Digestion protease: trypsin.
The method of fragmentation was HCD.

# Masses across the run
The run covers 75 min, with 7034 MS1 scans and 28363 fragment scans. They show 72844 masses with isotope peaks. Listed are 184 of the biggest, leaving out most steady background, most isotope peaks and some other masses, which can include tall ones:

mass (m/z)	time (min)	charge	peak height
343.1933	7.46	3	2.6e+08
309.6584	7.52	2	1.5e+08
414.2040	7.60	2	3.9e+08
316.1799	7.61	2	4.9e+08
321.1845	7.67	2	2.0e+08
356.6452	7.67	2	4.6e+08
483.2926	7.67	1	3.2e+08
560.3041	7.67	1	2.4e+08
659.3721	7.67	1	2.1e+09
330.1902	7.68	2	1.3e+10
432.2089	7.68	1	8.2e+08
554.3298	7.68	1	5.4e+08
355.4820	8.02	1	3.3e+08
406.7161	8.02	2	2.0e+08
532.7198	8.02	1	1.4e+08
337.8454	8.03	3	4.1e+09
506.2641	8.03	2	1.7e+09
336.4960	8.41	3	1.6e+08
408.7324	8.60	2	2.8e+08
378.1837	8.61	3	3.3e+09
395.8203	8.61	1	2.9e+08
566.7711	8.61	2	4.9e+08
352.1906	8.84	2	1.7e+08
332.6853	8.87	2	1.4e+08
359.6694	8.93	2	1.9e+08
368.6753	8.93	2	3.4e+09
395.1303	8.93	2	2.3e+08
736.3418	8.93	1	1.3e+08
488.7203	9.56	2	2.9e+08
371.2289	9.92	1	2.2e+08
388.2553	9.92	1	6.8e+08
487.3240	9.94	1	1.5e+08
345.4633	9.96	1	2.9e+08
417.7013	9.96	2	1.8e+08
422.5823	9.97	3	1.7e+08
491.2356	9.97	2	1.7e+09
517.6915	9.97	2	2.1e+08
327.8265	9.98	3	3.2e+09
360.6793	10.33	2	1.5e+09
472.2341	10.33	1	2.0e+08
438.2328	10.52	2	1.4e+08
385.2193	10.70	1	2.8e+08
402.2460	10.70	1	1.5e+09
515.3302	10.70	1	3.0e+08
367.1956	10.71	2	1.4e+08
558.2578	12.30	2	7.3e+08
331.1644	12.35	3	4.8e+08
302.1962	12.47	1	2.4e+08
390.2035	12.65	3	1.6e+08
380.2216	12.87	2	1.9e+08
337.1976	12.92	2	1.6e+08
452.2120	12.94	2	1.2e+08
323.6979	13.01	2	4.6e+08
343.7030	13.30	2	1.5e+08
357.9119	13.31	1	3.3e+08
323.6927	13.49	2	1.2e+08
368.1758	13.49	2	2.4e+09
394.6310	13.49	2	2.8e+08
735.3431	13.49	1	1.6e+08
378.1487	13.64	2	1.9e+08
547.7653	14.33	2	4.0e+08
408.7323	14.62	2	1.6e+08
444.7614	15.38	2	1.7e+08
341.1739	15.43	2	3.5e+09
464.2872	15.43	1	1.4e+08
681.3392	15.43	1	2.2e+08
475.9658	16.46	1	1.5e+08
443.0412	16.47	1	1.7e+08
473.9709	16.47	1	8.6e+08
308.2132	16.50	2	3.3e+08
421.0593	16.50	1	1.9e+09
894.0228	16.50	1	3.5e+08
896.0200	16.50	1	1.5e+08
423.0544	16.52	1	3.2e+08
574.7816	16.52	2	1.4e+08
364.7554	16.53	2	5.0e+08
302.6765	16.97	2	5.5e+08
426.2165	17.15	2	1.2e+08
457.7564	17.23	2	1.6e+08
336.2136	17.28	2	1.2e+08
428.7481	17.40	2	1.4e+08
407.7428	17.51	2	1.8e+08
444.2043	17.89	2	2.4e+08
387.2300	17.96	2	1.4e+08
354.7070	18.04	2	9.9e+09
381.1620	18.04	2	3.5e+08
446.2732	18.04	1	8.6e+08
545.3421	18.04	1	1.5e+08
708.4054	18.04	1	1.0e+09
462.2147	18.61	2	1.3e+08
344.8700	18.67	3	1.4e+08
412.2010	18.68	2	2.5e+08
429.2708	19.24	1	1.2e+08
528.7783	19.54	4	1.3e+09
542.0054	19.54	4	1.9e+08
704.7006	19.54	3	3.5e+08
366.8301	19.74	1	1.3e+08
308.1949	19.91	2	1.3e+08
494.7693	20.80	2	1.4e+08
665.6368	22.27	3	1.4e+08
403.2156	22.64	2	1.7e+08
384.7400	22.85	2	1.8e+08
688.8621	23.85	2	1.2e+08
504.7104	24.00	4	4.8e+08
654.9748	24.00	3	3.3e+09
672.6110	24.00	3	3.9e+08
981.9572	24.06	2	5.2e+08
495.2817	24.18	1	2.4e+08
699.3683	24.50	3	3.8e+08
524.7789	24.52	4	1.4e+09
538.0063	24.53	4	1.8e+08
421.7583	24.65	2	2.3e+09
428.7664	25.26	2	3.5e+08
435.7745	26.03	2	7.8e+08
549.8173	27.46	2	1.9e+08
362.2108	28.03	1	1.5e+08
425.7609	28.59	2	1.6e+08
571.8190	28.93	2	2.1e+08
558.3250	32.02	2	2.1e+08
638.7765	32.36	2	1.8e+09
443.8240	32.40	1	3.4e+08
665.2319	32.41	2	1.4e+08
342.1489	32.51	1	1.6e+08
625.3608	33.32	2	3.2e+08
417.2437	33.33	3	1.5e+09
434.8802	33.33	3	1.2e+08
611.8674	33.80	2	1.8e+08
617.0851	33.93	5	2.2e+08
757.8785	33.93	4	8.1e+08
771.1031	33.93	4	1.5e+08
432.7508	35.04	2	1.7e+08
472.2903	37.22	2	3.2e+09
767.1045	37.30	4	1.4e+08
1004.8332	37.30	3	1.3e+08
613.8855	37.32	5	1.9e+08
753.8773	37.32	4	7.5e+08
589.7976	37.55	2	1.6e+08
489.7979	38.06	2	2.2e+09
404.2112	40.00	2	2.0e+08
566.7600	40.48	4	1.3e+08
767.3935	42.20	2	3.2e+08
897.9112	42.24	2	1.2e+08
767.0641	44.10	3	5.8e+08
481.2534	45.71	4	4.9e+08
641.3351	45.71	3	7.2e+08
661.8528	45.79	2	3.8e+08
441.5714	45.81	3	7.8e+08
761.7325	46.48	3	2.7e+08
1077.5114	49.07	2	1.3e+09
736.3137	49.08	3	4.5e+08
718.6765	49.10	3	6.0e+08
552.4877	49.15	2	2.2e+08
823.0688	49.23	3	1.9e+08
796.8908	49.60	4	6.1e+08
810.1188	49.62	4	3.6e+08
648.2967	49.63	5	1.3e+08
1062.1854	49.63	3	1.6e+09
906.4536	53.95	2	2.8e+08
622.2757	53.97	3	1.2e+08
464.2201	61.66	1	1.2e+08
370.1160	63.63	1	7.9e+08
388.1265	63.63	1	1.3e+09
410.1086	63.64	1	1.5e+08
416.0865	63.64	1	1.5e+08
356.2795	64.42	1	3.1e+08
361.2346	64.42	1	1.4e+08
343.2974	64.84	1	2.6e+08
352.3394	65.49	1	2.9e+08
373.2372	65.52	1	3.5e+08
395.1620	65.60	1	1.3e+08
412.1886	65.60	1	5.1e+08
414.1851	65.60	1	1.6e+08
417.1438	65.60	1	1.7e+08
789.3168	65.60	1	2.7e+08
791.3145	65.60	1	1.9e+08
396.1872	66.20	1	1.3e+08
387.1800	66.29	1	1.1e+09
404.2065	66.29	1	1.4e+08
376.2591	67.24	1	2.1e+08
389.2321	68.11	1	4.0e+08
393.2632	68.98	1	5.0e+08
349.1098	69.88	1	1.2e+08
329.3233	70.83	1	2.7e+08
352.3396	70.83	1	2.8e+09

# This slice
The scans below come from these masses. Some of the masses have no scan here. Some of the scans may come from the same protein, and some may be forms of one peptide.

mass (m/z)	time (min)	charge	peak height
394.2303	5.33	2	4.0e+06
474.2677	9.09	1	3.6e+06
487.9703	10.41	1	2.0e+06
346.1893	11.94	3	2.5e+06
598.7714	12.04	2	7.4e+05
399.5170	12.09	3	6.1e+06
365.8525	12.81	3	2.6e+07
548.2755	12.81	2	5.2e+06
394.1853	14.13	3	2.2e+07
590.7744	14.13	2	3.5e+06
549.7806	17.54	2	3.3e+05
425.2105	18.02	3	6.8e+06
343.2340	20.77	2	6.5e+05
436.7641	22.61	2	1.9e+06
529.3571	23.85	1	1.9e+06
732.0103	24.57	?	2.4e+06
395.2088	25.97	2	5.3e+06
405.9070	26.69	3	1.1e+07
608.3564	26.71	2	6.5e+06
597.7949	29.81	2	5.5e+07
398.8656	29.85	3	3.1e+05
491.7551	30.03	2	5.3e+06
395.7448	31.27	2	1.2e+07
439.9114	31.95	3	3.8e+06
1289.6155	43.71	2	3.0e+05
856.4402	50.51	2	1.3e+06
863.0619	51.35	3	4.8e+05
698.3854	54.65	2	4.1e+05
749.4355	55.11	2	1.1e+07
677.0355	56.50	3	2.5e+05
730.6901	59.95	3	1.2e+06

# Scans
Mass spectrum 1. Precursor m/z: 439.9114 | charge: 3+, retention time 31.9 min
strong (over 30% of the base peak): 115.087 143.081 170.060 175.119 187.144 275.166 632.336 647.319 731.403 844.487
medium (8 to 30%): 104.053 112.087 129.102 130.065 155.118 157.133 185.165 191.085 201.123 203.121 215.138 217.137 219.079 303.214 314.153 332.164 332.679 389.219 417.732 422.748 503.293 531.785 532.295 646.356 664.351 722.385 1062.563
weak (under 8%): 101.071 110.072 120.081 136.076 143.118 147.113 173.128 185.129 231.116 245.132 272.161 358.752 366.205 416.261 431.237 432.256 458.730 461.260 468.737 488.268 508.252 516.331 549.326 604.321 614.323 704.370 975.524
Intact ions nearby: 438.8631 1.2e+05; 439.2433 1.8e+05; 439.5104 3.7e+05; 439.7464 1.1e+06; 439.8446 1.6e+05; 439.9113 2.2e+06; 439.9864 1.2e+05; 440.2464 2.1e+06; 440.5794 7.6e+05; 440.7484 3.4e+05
Proposed sequence: AALSMIVQ[+0.9840]AEKR
Estimated probability: 0.99
Peak labels:
| m/z | ion |
|---|---|
| 175.119 | y1 |
| 303.214 | y2 |
| 432.256 | y3 |
| 503.293 | y4 |
| 632.336 | y5 |
| 731.403 | y6 |
| 366.205 | y6^2+ |
| 844.487 | y7 |
| 422.748 | y7^2+ |
| 975.524 | y8 |
| 488.268 | y8^2+ |
| 1062.563 | y9 |
| 531.785 | y9^2+ |
| 143.081 | b2 |
| 614.323 | y5-H2O |
| 115.087 | a2 |
| 157.133 | int AL-CO |
| 173.128 | int LS-CO |
| 185.129 | int AL |
| 191.085 | int SM-CO |
| 201.123 | int LS |
| 217.137 | int MI-CO |
| 219.079 | int SM |
| 245.132 | int MI |
| 272.161 | int ALS |
| 314.153 | int LSM-H2O |
| 332.164 | int LSM |
| 104.053 | Imm-M |
| 112.087 | Imm-R-NH3 |

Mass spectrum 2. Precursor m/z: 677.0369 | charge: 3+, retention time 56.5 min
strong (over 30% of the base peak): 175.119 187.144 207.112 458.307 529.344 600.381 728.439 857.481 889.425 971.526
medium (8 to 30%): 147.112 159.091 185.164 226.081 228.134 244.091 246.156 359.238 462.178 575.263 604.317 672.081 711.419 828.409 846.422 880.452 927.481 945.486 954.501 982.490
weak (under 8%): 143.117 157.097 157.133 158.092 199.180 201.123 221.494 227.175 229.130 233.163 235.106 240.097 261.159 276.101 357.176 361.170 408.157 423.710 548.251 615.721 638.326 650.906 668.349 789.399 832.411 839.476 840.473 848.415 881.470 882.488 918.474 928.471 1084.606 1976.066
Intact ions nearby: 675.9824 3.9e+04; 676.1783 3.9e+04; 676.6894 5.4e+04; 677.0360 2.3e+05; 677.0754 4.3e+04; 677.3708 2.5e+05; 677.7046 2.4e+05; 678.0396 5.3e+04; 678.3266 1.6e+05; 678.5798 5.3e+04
Proposed sequence: TLWM[+15.9949]QLGVINEQAAVLAR
Estimated probability: 0.99
Peak labels:
| m/z | ion |
|---|---|
| 175.119 | y1 |
| 246.156 | y2 |
| 359.238 | y3 |
| 458.307 | y4 |
| 529.344 | y5 |
| 600.381 | y6 |
| 728.439 | y7 |
| 857.481 | y8 |
| 971.526 | y9 |
| 1084.606 | y10 |
| 548.251 | b4 |
| 789.399 | b6 |
| 846.422 | b7 |
| 945.486 | b8 |
| 158.092 | y1-NH3 |
| 229.130 | y2-NH3 |
| 711.419 | y7-NH3 |
| 839.476 | y8-H2O |
| 954.501 | y9-NH3 |
| 828.409 | b7-H2O |
| 927.481 | b8-H2O |
| 187.144 | a2 |
| 157.097 | int GV |
| 226.081 | int NE-H2O |
| 228.134 | int IN |
| 244.091 | int NE |
| 276.101 | int M[+15.9949]Q |
| 357.176 | int INE |
| 462.178 | int WM[+15.9949]Q |
| 575.263 | int LWM[+15.9949]Q |
| 159.091 | Imm-W |
| 840.473 | y8-H2O isotope |

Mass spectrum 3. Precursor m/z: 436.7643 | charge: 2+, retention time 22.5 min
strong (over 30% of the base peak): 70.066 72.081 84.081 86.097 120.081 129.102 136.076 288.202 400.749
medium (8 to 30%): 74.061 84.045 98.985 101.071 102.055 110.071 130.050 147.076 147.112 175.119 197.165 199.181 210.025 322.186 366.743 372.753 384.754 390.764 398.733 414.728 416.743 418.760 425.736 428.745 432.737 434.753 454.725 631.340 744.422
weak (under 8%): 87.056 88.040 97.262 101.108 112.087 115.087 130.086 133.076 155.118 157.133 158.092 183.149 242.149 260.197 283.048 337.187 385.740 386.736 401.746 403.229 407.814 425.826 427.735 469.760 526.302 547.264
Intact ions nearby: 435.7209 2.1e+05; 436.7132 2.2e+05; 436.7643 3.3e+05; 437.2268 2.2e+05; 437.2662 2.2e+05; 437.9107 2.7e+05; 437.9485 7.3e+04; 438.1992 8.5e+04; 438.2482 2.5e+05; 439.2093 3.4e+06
Proposed sequence: KILDDLR
Estimated probability: 0.99
Peak labels:
| m/z | ion |
|---|---|
| 175.119 | y1 |
| 288.202 | y2 |
| 403.229 | y3 |
| 631.340 | y5 |
| 744.422 | y6 |
| 158.092 | y1-NH3 |
| 101.108 | a1 |
| 84.081 | Imm-K-NH3 |
| 86.097 | Imm-L/I |
| 88.040 | Imm-D |
| 112.087 | Imm-R-NH3 |

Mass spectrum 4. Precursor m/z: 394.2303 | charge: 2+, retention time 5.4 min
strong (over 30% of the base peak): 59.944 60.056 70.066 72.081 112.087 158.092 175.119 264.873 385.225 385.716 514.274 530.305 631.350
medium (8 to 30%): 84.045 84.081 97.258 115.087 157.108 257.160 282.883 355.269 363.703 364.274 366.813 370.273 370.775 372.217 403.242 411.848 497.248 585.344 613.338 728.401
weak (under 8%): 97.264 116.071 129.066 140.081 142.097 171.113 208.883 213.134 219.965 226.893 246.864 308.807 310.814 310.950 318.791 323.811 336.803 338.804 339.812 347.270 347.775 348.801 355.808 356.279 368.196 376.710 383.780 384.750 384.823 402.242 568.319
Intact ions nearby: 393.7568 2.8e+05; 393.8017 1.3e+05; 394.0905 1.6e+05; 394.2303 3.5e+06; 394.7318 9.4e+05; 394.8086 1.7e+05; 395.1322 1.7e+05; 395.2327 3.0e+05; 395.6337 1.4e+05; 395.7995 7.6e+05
Proposed sequence: RTGAQVR
Estimated probability: 0.98
Peak labels:
| m/z | ion |
|---|---|
| 175.119 | y1 |
| 402.242 | y3 |
| 530.305 | y5 |
| 631.350 | y6 |
| 514.274 | b5 |
| 613.338 | b6 |
| 157.108 | y1-H2O |
| 158.092 | y1-NH3 |
| 257.160 | y2-NH3 |
| 497.248 | b5-NH3 |
| 585.344 | a6 |
| 385.225 | precursor-H2O^2+ |
| 385.716 | precursor-NH3^2+ |
| 72.081 | Imm-V |
| 84.045 | Imm-Q-NH3 |
| 112.087 | Imm-R-NH3 |

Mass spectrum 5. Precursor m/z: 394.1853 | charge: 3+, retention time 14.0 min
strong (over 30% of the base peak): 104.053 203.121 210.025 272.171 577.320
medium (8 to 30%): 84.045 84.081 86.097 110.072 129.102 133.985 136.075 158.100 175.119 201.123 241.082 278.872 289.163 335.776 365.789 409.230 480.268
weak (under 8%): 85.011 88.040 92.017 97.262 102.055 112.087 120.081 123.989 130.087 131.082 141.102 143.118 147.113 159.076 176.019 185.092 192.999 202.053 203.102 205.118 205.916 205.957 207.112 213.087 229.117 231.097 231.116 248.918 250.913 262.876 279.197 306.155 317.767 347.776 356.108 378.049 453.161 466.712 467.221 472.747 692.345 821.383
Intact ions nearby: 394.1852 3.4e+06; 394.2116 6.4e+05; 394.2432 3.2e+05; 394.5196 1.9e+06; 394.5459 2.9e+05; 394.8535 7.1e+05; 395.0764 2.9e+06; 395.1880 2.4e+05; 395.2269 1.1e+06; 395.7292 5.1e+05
Proposed sequence: MVEEDPAHPR
Estimated probability: 0.99
Peak labels:
| m/z | ion |
|---|---|
| 175.119 | y1 |
| 272.171 | y2 |
| 409.230 | y3 |
| 205.118 | y3^2+ |
| 480.268 | y4 |
| 577.320 | y5 |
| 289.163 | y5^2+ |
| 692.345 | y6 |
| 821.383 | y7 |
| 231.116 | b2 |
| 466.712 | y8-H2O^2+ |
| 203.121 | a2 |
| 185.092 | int DP-CO |
| 201.123 | int VE-CO |
| 213.087 | int DP |
| 229.117 | int VE |
| 306.155 | int PAH |
| 84.045 | Imm-E-H2O |
| 88.040 | Imm-D |
| 102.055 | Imm-E |
| 104.053 | Imm-M |
| 110.072 | Imm-H |
| 112.087 | Imm-R-NH3 |

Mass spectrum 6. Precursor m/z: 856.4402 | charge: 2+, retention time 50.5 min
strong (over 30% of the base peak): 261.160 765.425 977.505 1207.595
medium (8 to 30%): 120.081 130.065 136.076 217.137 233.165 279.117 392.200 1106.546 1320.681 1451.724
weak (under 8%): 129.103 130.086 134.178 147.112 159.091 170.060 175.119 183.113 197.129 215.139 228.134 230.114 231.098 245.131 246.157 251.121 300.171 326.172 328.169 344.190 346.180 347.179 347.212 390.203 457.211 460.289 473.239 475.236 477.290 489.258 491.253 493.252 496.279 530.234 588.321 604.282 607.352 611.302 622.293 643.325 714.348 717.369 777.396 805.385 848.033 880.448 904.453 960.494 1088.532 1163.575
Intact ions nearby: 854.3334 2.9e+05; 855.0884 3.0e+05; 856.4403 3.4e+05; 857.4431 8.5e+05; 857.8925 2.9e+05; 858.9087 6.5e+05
Proposed sequence: no reliable match

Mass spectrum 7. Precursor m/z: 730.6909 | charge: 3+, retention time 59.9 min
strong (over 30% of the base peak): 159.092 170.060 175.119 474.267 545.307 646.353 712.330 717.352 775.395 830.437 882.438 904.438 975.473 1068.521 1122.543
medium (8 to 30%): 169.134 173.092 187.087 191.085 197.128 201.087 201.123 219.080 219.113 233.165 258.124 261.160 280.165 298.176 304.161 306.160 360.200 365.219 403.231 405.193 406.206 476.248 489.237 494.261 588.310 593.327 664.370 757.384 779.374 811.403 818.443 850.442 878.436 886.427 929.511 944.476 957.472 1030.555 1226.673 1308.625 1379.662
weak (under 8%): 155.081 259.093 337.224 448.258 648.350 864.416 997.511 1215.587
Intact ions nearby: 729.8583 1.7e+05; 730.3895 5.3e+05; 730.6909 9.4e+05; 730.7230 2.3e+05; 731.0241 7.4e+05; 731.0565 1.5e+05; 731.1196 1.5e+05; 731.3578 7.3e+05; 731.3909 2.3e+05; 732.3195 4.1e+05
Proposed sequence: M[+15.9949]APGPLEVAWFAEETAAVER
Estimated probability: 0.99
Peak labels:
| m/z | ion |
|---|---|
| 175.119 | y1 |
| 304.161 | y2 |
| 403.231 | y3 |
| 474.267 | y4 |
| 545.307 | y5 |
| 646.353 | y6 |
| 775.395 | y7 |
| 904.438 | y8 |
| 975.473 | y9 |
| 1122.543 | y10 |
| 1308.625 | y11 |
| 1379.662 | y12 |
| 219.080 | b2 |
| 712.330 | b7 |
| 811.403 | b8 |
| 882.438 | b9 |
| 1068.521 | b10 |
| 1215.587 | b11 |
| 757.384 | y7-H2O |
| 886.427 | y8-H2O |
| 957.472 | y9-H2O |
| 155.081 | b2-CH4SO |
| 406.206 | b5-CH4SO |
| 818.443 | b9-CH4SO |
| 191.085 | a2 |
| 173.092 | int TA |
| 201.087 | int AE |
| 219.113 | int FA |
| 258.124 | int AW |
| 259.093 | int EE |
| 365.219 | int PGPL |
| 405.193 | int AWF |
| 494.261 | int PGPLE |
| 593.327 | int PGPLEV |
| 159.092 | Imm-W |

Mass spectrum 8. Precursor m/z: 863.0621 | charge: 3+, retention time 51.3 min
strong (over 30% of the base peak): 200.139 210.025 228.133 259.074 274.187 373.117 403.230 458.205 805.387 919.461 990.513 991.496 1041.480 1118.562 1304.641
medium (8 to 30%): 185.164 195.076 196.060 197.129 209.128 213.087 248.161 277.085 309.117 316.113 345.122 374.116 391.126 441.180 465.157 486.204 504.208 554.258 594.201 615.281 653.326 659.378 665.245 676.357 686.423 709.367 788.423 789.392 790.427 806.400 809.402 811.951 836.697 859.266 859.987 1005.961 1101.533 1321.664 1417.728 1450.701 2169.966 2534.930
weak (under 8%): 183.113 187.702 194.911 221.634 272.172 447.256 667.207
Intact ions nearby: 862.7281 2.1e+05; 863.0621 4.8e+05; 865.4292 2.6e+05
Proposed sequence: EM[+15.9949]NIADYDAELWQAMEQEKVR as its M+2 isotope
Estimated probability: 0.99
Peak labels:
| m/z | ion |
|---|---|
| 274.187 | y2 |
| 659.378 | y5 |
| 788.423 | y6 |
| 919.461 | y7 |
| 990.513 | y8 |
| 1118.562 | y9 |
| 1304.641 | y10 |
| 1417.728 | y11 |
| 709.367 | y11^2+ |
| 809.402 | y13^2+ |
| 1005.961 | y16^2+ |
| 1041.480 | y17^2+ |
| 277.085 | b2 |
| 391.126 | b3 |
| 504.208 | b4 |
| 1101.533 | y9-NH3 |
| 213.087 | b2-CH4SO |
| 259.074 | b2-H2O |
| 373.117 | b3-H2O |
| 486.204 | b4-H2O |
| 200.139 | int NI-CO |
| 228.133 | int NI |
| 316.113 | int DAE |
| 465.157 | int ADYD |

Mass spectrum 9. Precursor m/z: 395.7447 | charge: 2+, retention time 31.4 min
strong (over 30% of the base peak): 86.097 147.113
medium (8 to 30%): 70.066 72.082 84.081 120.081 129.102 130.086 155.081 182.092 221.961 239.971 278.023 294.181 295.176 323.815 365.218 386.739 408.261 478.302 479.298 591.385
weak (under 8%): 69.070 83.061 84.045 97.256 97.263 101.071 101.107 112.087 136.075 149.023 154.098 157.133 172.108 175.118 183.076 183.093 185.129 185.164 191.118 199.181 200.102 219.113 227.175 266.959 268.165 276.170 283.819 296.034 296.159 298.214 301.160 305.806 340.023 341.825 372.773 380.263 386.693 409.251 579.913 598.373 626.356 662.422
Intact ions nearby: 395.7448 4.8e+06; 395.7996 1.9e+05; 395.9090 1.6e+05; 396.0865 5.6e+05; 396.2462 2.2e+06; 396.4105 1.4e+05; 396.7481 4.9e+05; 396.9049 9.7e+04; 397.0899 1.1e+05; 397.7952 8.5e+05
Proposed sequence: QAILAFK
Estimated probability: 0.99
Peak labels:
| m/z | ion |
|---|---|
| 147.113 | y1 |
| 294.181 | y2 |
| 365.218 | y3 |
| 478.302 | y4 |
| 591.385 | y5 |
| 662.422 | y6 |
| 200.102 | b2 |
| 129.102 | y1-H2O |
| 130.086 | y1-NH3 |
| 276.170 | y2-H2O |
| 182.092 | b2-H2O |
| 183.076 | b2-NH3 |
| 295.176 | b3-H2O |
| 296.159 | b3-NH3 |
| 408.261 | b4-H2O |
| 479.298 | b5-H2O |
| 101.071 | a1 |
| 172.108 | a2 |
| 386.739 | precursor-H2O^2+ |
| 157.133 | int AI-CO |
| 185.129 | int AI |
| 191.118 | int AF-CO |
| 199.181 | int IL-CO |
| 219.113 | int AF |
| 227.175 | int IL |
| 298.214 | int AIL |
| 84.045 | Imm-Q-NH3 |
| 84.081 | Imm-K-NH3 |
| 86.097 | Imm-L/I |
| 101.107 | Imm-K |
| 120.081 | Imm-F |

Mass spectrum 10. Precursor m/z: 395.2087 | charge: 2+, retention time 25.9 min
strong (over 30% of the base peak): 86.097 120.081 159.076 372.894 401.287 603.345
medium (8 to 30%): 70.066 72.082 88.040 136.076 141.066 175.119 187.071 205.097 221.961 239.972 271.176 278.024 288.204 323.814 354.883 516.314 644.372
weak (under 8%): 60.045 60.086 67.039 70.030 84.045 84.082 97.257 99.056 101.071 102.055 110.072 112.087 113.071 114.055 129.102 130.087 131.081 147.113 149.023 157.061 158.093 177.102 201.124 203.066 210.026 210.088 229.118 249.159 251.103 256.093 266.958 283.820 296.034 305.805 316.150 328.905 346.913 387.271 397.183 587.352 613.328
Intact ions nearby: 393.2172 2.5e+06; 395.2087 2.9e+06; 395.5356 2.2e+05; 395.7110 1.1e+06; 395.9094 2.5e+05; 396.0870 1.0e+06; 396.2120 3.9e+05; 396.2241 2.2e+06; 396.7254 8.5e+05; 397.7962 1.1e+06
Proposed sequence: DASDLLR
Estimated probability: 0.99
Peak labels:
| m/z | ion |
|---|---|
| 175.119 | y1 |
| 288.204 | y2 |
| 401.287 | y3 |
| 516.314 | y4 |
| 603.345 | y5 |
| 187.071 | b2 |
| 158.093 | y1-NH3 |
| 271.176 | y2-NH3 |
| 256.093 | b3-H2O |
| 88.040 | a1 |
| 159.076 | a2 |
| 201.124 | int DL-CO |
| 203.066 | int SD |
| 229.118 | int DL |
| 316.150 | int SDL |
| 60.045 | Imm-S |
| 86.097 | Imm-L/I |
| 112.087 | Imm-R-NH3 |

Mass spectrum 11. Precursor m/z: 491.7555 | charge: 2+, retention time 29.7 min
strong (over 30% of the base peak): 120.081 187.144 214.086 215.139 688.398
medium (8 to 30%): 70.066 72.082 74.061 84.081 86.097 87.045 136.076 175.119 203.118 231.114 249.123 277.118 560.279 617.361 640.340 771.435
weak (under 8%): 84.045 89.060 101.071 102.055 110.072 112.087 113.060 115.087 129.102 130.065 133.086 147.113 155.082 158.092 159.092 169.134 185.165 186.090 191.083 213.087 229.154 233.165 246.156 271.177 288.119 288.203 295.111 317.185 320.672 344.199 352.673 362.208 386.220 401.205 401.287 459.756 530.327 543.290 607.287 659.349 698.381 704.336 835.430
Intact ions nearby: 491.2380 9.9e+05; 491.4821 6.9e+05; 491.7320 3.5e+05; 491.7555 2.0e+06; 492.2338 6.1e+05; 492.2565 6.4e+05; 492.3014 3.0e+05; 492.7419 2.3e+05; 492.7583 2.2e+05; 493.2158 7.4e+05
Proposed sequence: FM[+15.9949]ASEIIR
Estimated probability: 0.99
Peak labels:
| m/z | ion |
|---|---|
| 175.119 | y1 |
| 288.203 | y2 |
| 401.287 | y3 |
| 530.327 | y4 |
| 617.361 | y5 |
| 688.398 | y6 |
| 835.430 | y7 |
| 295.111 | b2 |
| 158.092 | y1-NH3 |
| 271.177 | y2-NH3 |
| 771.435 | y7-CH4SO |
| 231.114 | b2-CH4SO |
| 459.756 | precursor-CH4SO^2+ |
| 288.119 | int ASE |
| 401.205 | int ASEI |
| 84.045 | Imm-E-H2O |
| 86.097 | Imm-L/I |
| 102.055 | Imm-E |
| 112.087 | Imm-R-NH3 |
| 120.081 | Imm-F |

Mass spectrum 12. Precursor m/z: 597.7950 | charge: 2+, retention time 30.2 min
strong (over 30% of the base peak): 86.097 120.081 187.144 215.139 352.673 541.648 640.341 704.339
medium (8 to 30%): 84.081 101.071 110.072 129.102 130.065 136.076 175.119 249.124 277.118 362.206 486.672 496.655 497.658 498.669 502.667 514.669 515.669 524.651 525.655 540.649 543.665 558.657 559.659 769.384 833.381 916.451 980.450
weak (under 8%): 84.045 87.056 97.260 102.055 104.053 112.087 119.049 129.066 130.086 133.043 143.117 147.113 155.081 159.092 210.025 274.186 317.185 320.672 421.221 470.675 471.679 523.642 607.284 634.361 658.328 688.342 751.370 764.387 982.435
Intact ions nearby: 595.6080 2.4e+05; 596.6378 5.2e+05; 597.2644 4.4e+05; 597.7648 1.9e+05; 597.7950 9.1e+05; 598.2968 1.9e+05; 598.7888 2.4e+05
Proposed sequence: TLFEPGEM[+15.9949]VR
Estimated probability: 0.99
Peak labels:
| m/z | ion |
|---|---|
| 175.119 | y1 |
| 274.186 | y2 |
| 421.221 | y3 |
| 607.284 | y5 |
| 704.339 | y6 |
| 352.673 | y6^2+ |
| 833.381 | y7 |
| 980.450 | y8 |
| 215.139 | b2 |
| 362.206 | b3 |
| 640.341 | y6-CH4SO |
| 320.672 | y6-CH4SO^2+ |
| 769.384 | y7-CH4SO |
| 916.451 | y8-CH4SO |
| 187.144 | a2 |
| 155.081 | int PG |
| 249.124 | int FE-CO |
| 277.118 | int FE |
| 84.045 | Imm-E-H2O |
| 86.097 | Imm-L/I |
| 102.055 | Imm-E |
| 104.053 | Imm-M |
| 112.087 | Imm-R-NH3 |
| 120.081 | Imm-F |

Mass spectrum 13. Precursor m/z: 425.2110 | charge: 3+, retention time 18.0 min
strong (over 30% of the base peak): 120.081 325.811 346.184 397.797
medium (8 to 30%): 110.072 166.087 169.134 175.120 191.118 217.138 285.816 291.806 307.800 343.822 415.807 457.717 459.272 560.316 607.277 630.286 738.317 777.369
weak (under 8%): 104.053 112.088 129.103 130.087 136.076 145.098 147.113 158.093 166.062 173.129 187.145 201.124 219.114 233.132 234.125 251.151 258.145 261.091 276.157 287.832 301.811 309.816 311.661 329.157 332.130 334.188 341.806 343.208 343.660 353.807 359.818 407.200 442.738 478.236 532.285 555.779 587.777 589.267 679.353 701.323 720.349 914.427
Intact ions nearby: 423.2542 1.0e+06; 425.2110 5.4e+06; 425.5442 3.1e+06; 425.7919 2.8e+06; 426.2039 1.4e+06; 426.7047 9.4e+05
Proposed sequence: VM[+15.9949]LHGC[+57.0215]TIGNR
Estimated probability: 0.99
Peak labels:
| m/z | ion |
|---|---|
| 175.120 | y1 |
| 346.184 | y3 |
| 459.272 | y4 |
| 560.316 | y5 |
| 720.349 | y6 |
| 777.369 | y7 |
| 914.427 | y8 |
| 457.717 | y8^2+ |
| 587.777 | y10^2+ |
| 158.093 | y1-NH3 |
| 329.157 | y3-NH3 |
| 555.779 | y10-CH4SO^2+ |
| 219.114 | a2 |
| 104.053 | Imm-M |
| 110.072 | Imm-H |
| 112.088 | Imm-R-NH3 |

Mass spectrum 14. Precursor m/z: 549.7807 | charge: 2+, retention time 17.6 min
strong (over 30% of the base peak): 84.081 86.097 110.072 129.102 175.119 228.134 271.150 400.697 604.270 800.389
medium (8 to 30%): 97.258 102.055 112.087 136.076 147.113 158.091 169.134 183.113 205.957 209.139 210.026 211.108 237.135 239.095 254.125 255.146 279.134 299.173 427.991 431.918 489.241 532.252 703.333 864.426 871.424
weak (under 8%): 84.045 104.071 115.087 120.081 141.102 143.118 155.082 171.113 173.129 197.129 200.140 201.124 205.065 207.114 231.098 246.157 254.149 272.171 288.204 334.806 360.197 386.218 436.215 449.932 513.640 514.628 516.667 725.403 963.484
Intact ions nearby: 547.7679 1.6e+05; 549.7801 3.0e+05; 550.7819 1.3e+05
Proposed sequence: LNAPVDEQGR
Estimated probability: 0.99
Peak labels:
| m/z | ion |
|---|---|
| 175.119 | y1 |
| 360.197 | y3 |
| 489.241 | y4 |
| 604.270 | y5 |
| 703.333 | y6 |
| 800.389 | y7 |
| 400.697 | y7^2+ |
| 871.424 | y8 |
| 436.215 | y8^2+ |
| 228.134 | b2 |
| 299.173 | b3 |
| 158.091 | y1-NH3 |
| 211.108 | b2-NH3 |
| 200.140 | a2 |
| 169.134 | int PV-CO |
| 197.129 | int PV |
| 84.045 | Imm-E-H2O |
| 86.097 | Imm-L/I |
| 102.055 | Imm-E |
| 112.087 | Imm-R-NH3 |

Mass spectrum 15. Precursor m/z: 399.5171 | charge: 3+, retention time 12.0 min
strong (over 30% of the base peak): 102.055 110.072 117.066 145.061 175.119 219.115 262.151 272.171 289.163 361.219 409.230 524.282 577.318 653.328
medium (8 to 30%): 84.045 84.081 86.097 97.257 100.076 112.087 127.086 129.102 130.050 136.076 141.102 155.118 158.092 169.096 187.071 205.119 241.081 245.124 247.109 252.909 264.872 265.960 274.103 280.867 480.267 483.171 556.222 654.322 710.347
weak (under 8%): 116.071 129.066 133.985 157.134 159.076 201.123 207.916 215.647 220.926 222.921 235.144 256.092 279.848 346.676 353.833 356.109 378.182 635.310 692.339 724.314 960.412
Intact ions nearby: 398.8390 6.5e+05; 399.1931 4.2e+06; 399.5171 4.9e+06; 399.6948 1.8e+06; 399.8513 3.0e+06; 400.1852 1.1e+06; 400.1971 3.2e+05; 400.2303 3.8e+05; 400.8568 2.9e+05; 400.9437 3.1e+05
Compared with scan 5, this peptide measures about 16.00 Da heavier. The peaks in common include scan 5's y1, y2, y3, y3^2+, y4, y5 and y5^2+. Shifted by that mass: that scan's b2 to 247.109.
Proposed sequence: M[+15.9949]VEEDPAHPR
Estimated probability: 0.99
Peak labels:
| m/z | ion |
|---|---|
| 175.119 | y1 |
| 272.171 | y2 |
| 409.230 | y3 |
| 205.119 | y3^2+ |
| 480.267 | y4 |
| 577.318 | y5 |
| 289.163 | y5^2+ |
| 346.676 | y6^2+ |
| 247.109 | b2 |
| 158.092 | y1-NH3 |
| 556.222 | b5-CH4SO |
| 724.314 | b7-CH4SO |
| 219.115 | a2 |
| 378.182 | precursor-CH4SO^3+ |
| 84.045 | Imm-E-H2O |
| 102.055 | Imm-E |
| 110.072 | Imm-H |
| 112.087 | Imm-R-NH3 |

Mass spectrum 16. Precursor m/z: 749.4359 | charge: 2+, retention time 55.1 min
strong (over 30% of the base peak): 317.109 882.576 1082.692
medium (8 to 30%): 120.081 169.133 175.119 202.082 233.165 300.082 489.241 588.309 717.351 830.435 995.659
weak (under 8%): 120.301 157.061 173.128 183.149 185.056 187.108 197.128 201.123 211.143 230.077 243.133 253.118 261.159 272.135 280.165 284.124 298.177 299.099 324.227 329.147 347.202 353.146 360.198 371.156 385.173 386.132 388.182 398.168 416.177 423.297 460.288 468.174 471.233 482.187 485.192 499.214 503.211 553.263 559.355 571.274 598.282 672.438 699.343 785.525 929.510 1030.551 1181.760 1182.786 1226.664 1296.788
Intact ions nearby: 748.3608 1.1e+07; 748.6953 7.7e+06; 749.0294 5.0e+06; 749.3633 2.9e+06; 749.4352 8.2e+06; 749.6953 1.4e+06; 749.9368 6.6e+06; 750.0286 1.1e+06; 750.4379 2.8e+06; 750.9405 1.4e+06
Proposed sequence: unassigned

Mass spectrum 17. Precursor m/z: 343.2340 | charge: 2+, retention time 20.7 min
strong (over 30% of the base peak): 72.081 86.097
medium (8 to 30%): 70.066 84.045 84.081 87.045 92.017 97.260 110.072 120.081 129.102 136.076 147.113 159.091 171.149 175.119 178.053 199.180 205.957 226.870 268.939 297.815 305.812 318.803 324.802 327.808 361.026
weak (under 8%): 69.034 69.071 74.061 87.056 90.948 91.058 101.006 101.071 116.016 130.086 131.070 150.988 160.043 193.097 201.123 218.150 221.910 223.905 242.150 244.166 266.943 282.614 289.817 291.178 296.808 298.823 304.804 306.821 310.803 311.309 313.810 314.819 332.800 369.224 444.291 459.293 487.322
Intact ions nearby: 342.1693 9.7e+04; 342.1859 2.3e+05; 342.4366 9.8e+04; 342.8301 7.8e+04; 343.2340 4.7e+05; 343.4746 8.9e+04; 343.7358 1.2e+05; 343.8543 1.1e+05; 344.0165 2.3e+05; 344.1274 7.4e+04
Proposed sequence: VVALGVK
Estimated probability: 0.65
Peak labels:
| m/z | ion |
|---|---|
| 147.113 | y1 |
| 487.322 | y5 |
| 244.166 | y5^2+ |
| 129.102 | y1-H2O |
| 130.086 | y1-NH3 |
| 171.149 | a2 |
| 242.150 | int ALG |
| 72.081 | Imm-V |
| 84.081 | Imm-K-NH3 |
| 86.097 | Imm-L/I |

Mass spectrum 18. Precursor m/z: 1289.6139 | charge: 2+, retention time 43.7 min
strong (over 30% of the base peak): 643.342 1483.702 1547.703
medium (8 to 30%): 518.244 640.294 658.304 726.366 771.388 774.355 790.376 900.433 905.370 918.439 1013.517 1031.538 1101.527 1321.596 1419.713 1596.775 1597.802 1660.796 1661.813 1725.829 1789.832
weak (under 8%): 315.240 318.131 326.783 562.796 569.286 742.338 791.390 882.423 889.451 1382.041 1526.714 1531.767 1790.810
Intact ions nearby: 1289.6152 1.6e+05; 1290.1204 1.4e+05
Proposed sequence: TTDVTGTIELPEGVEM[+15.9949]VM[+15.9949]PGDNIK
Estimated probability: 0.40
Peak labels:
| m/z | ion |
|---|---|
| 643.342 | y6 |
| 790.376 | y7 |
| 889.451 | y8 |
| 1321.596 | y12 |
| 1547.703 | y14 |
| 774.355 | y14^2+ |
| 1660.796 | y15 |
| 1789.832 | y16 |
| 318.131 | b3 |
| 518.244 | b5 |
| 918.439 | b9 |
| 1031.538 | b10 |
| 1101.527 | y10-CH4SO |
| 1483.702 | y14-CH4SO |
| 1725.829 | y16-CH4SO |
| 658.304 | b7-H2O |
| 771.388 | b8-H2O |
| 900.433 | b9-H2O |
| 1013.517 | b10-H2O |

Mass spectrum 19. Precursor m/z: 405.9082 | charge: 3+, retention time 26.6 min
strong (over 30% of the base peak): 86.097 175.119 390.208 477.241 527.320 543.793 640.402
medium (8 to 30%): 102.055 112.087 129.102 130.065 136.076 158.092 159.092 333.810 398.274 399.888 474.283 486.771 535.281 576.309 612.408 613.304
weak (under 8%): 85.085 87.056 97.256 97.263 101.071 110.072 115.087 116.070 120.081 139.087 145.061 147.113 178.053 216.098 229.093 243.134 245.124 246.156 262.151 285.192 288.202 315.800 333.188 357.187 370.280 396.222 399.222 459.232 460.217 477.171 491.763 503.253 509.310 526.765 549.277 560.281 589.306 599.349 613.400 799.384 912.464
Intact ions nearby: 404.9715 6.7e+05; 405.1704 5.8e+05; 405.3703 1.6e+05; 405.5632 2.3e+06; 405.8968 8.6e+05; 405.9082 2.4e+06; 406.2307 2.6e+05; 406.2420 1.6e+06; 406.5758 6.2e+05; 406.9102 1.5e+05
Proposed sequence: KGVIEIVSGASR
Estimated probability: 0.99
Peak labels:
| m/z | ion |
|---|---|
| 175.119 | y1 |
| 262.151 | y2 |
| 333.188 | y3 |
| 390.208 | y4 |
| 477.241 | y5 |
| 576.309 | y6 |
| 285.192 | b3 |
| 398.274 | b4 |
| 527.320 | b5 |
| 640.402 | b6 |
| 158.092 | y1-NH3 |
| 245.124 | y2-NH3 |
| 459.232 | y5-H2O |
| 460.217 | y5-NH3 |
| 509.310 | b5-H2O |
| 370.280 | a4 |
| 612.408 | a6 |
| 145.061 | int SG |
| 216.098 | int SGA |
| 243.134 | int IE |
| 399.222 | int GVIE |
| 86.097 | Imm-L/I |
| 102.055 | Imm-E |
| 112.087 | Imm-R-NH3 |

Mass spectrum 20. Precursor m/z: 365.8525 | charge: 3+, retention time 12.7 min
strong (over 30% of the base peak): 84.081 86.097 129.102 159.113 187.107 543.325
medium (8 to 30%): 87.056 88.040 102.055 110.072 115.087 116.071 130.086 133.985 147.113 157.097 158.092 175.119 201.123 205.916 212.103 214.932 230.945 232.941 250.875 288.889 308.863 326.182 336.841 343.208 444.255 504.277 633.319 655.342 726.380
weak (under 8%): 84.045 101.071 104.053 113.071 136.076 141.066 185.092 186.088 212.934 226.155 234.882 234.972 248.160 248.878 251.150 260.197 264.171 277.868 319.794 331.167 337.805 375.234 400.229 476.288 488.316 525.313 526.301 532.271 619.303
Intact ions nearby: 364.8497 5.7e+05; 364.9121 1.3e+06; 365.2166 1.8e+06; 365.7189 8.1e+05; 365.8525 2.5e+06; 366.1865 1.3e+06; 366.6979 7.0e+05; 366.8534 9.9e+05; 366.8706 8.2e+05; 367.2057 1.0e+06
Proposed sequence: SPNAAEEHLK
Estimated probability: 0.99
Peak labels:
| m/z | ion |
|---|---|
| 147.113 | y1 |
| 260.197 | y2 |
| 526.301 | y4 |
| 655.342 | y5 |
| 726.380 | y6 |
| 336.841 | y9^3+ |
| 185.092 | b2 |
| 129.102 | y1-H2O |
| 130.086 | y1-NH3 |
| 157.097 | a2 |
| 84.045 | Imm-E-H2O |
| 84.081 | Imm-K-NH3 |
| 86.097 | Imm-L/I |
| 87.056 | Imm-N |
| 102.055 | Imm-E |
| 110.072 | Imm-H |

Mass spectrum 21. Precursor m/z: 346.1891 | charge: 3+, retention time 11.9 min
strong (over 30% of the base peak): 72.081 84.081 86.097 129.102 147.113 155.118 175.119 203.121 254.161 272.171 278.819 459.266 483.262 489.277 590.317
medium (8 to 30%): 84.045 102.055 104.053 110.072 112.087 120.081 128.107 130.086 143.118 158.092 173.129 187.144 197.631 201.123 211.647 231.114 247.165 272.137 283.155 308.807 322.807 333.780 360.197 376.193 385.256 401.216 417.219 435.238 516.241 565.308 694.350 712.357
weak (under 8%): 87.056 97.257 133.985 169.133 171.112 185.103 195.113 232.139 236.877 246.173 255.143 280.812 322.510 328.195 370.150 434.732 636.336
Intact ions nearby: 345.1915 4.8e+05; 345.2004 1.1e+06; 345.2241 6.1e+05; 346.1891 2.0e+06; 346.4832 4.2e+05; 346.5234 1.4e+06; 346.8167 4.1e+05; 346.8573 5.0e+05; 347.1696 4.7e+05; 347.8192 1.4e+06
Proposed sequence: APRPVDEPR
Estimated probability: 0.99
Peak labels:
| m/z | ion |
|---|---|
| 175.119 | y1 |
| 272.171 | y2 |
| 401.216 | y3 |
| 516.241 | y4 |
| 712.357 | y6 |
| 434.732 | y7^2+ |
| 483.262 | y8^2+ |
| 322.510 | y8^3+ |
| 636.336 | b6 |
| 158.092 | y1-NH3 |
| 254.161 | y2-H2O |
| 255.143 | y2-NH3 |
| 694.350 | y6-H2O |
| 565.308 | int PRPVD |
| 72.081 | Imm-V |
| 84.045 | Imm-E-H2O |
| 102.055 | Imm-E |
| 112.087 | Imm-R-NH3 |

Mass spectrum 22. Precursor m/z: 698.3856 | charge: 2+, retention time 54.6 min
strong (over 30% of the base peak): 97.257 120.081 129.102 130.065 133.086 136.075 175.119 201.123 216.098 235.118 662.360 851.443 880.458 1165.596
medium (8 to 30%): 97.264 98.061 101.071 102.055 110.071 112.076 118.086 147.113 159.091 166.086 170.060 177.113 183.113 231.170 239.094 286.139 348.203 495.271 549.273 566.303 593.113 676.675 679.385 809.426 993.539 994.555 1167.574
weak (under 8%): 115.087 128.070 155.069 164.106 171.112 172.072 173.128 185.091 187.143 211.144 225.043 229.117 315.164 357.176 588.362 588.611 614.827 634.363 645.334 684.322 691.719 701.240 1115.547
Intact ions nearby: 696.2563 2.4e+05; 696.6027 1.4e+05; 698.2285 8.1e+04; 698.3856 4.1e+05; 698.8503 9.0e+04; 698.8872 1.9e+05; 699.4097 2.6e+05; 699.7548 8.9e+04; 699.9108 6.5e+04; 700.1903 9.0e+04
Proposed sequence: TNVPHIFAIGDIV
Estimated probability: 0.99
Peak labels:
| m/z | ion |
|---|---|
| 118.086 | y1 |
| 231.170 | y2 |
| 216.098 | b2 |
| 315.164 | b3 |
| 549.273 | b5 |
| 662.360 | b6 |
| 809.426 | b7 |
| 880.458 | b8 |
| 993.539 | b9 |
| 1165.596 | b11 |
| 645.334 | b6-NH3 |
| 634.363 | a6 |
| 286.139 | int IGD |
| 348.203 | int PHI |
| 357.176 | int AIGD |
| 495.271 | int PHIF |
| 566.303 | int PHIFA |
| 679.385 | int PHIFAI |
| 110.071 | Imm-H |
| 120.081 | Imm-F |

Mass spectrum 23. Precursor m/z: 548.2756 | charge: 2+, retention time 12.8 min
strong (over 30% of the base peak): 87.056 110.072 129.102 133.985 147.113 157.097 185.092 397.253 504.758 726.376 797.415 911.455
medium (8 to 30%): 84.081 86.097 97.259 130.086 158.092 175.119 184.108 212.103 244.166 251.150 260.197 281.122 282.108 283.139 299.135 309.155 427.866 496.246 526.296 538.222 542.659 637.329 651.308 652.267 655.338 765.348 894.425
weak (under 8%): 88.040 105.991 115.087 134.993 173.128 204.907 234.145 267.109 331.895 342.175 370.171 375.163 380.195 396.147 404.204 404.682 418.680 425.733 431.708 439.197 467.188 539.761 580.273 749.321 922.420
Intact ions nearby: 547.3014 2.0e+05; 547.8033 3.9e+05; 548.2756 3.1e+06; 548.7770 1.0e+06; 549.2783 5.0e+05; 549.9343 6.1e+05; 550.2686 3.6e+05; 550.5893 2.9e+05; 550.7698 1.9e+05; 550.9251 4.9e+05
Same neutral mass as scan 20, in a different charge state and at about the same time. The peaks in common include that scan's b2, y1, y2, y4, y5 and y6.
Proposed sequence: SPNAAEEHLK
Estimated probability: 0.99
Peak labels:
| m/z | ion |
|---|---|
| 147.113 | y1 |
| 260.197 | y2 |
| 397.253 | y3 |
| 526.296 | y4 |
| 655.338 | y5 |
| 726.376 | y6 |
| 797.415 | y7 |
| 911.455 | y8 |
| 504.758 | y9^2+ |
| 185.092 | b2 |
| 299.135 | b3 |
| 370.171 | b4 |
| 418.680 | b8^2+ |
| 129.102 | y1-H2O |
| 130.086 | y1-NH3 |
| 637.329 | y5-H2O |
| 894.425 | y8-NH3 |
| 496.246 | y9-NH3^2+ |
| 281.122 | b3-H2O |
| 282.108 | b3-NH3 |
| 157.097 | a2 |
| 342.175 | a4 |
| 539.761 | precursor-NH3^2+ |
| 184.108 | int PN-CO |
| 212.103 | int PN |
| 251.150 | int HL |
| 267.109 | int EH |
| 283.139 | int PNA |
| 380.195 | int EHL |
| 396.147 | int EEH |
| 467.188 | int AEEH |
| 84.081 | Imm-K-NH3 |
| 86.097 | Imm-L/I |
| 87.056 | Imm-N |
| 110.072 | Imm-H |

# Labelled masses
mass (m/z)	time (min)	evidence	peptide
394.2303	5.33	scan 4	RTGAQVR
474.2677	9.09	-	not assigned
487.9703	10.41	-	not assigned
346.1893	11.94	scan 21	APRPVDEPR
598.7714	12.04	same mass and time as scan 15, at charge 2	M[+15.9949]VEEDPAHPR
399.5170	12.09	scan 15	M[+15.9949]VEEDPAHPR
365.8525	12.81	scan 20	SPNAAEEHLK
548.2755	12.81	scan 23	SPNAAEEHLK
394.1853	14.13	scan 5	MVEEDPAHPR
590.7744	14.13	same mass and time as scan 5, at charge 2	MVEEDPAHPR
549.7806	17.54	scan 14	LNAPVDEQGR
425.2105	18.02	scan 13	VM[+15.9949]LHGC[+57.0215]TIGNR
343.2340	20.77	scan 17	VVALGVK (uncertain)
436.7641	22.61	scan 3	KILDDLR
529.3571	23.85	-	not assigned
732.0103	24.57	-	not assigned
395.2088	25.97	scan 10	DASDLLR
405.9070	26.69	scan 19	KGVIEIVSGASR
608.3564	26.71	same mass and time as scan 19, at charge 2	KGVIEIVSGASR
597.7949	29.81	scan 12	TLFEPGEM[+15.9949]VR
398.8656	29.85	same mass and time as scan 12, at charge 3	TLFEPGEM[+15.9949]VR
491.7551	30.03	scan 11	FM[+15.9949]ASEIIR
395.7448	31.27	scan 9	QAILAFK
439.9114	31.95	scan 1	AALSMIVQ[+0.9840]AEKR
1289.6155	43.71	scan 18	TTDVTGTIELPEGVEM[+15.9949]VM[+15.9949]PGDNIK (only a guess)
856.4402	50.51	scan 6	not assigned
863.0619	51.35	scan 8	EM[+15.9949]NIADYDAELWQAMEQEKVR as its M+2 isotope
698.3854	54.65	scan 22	TNVPHIFAIGDIV
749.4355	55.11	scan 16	not assigned
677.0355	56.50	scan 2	TLWM[+15.9949]QLGVINEQAAVLAR
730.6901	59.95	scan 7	M[+15.9949]APGPLEVAWFAEETAAVER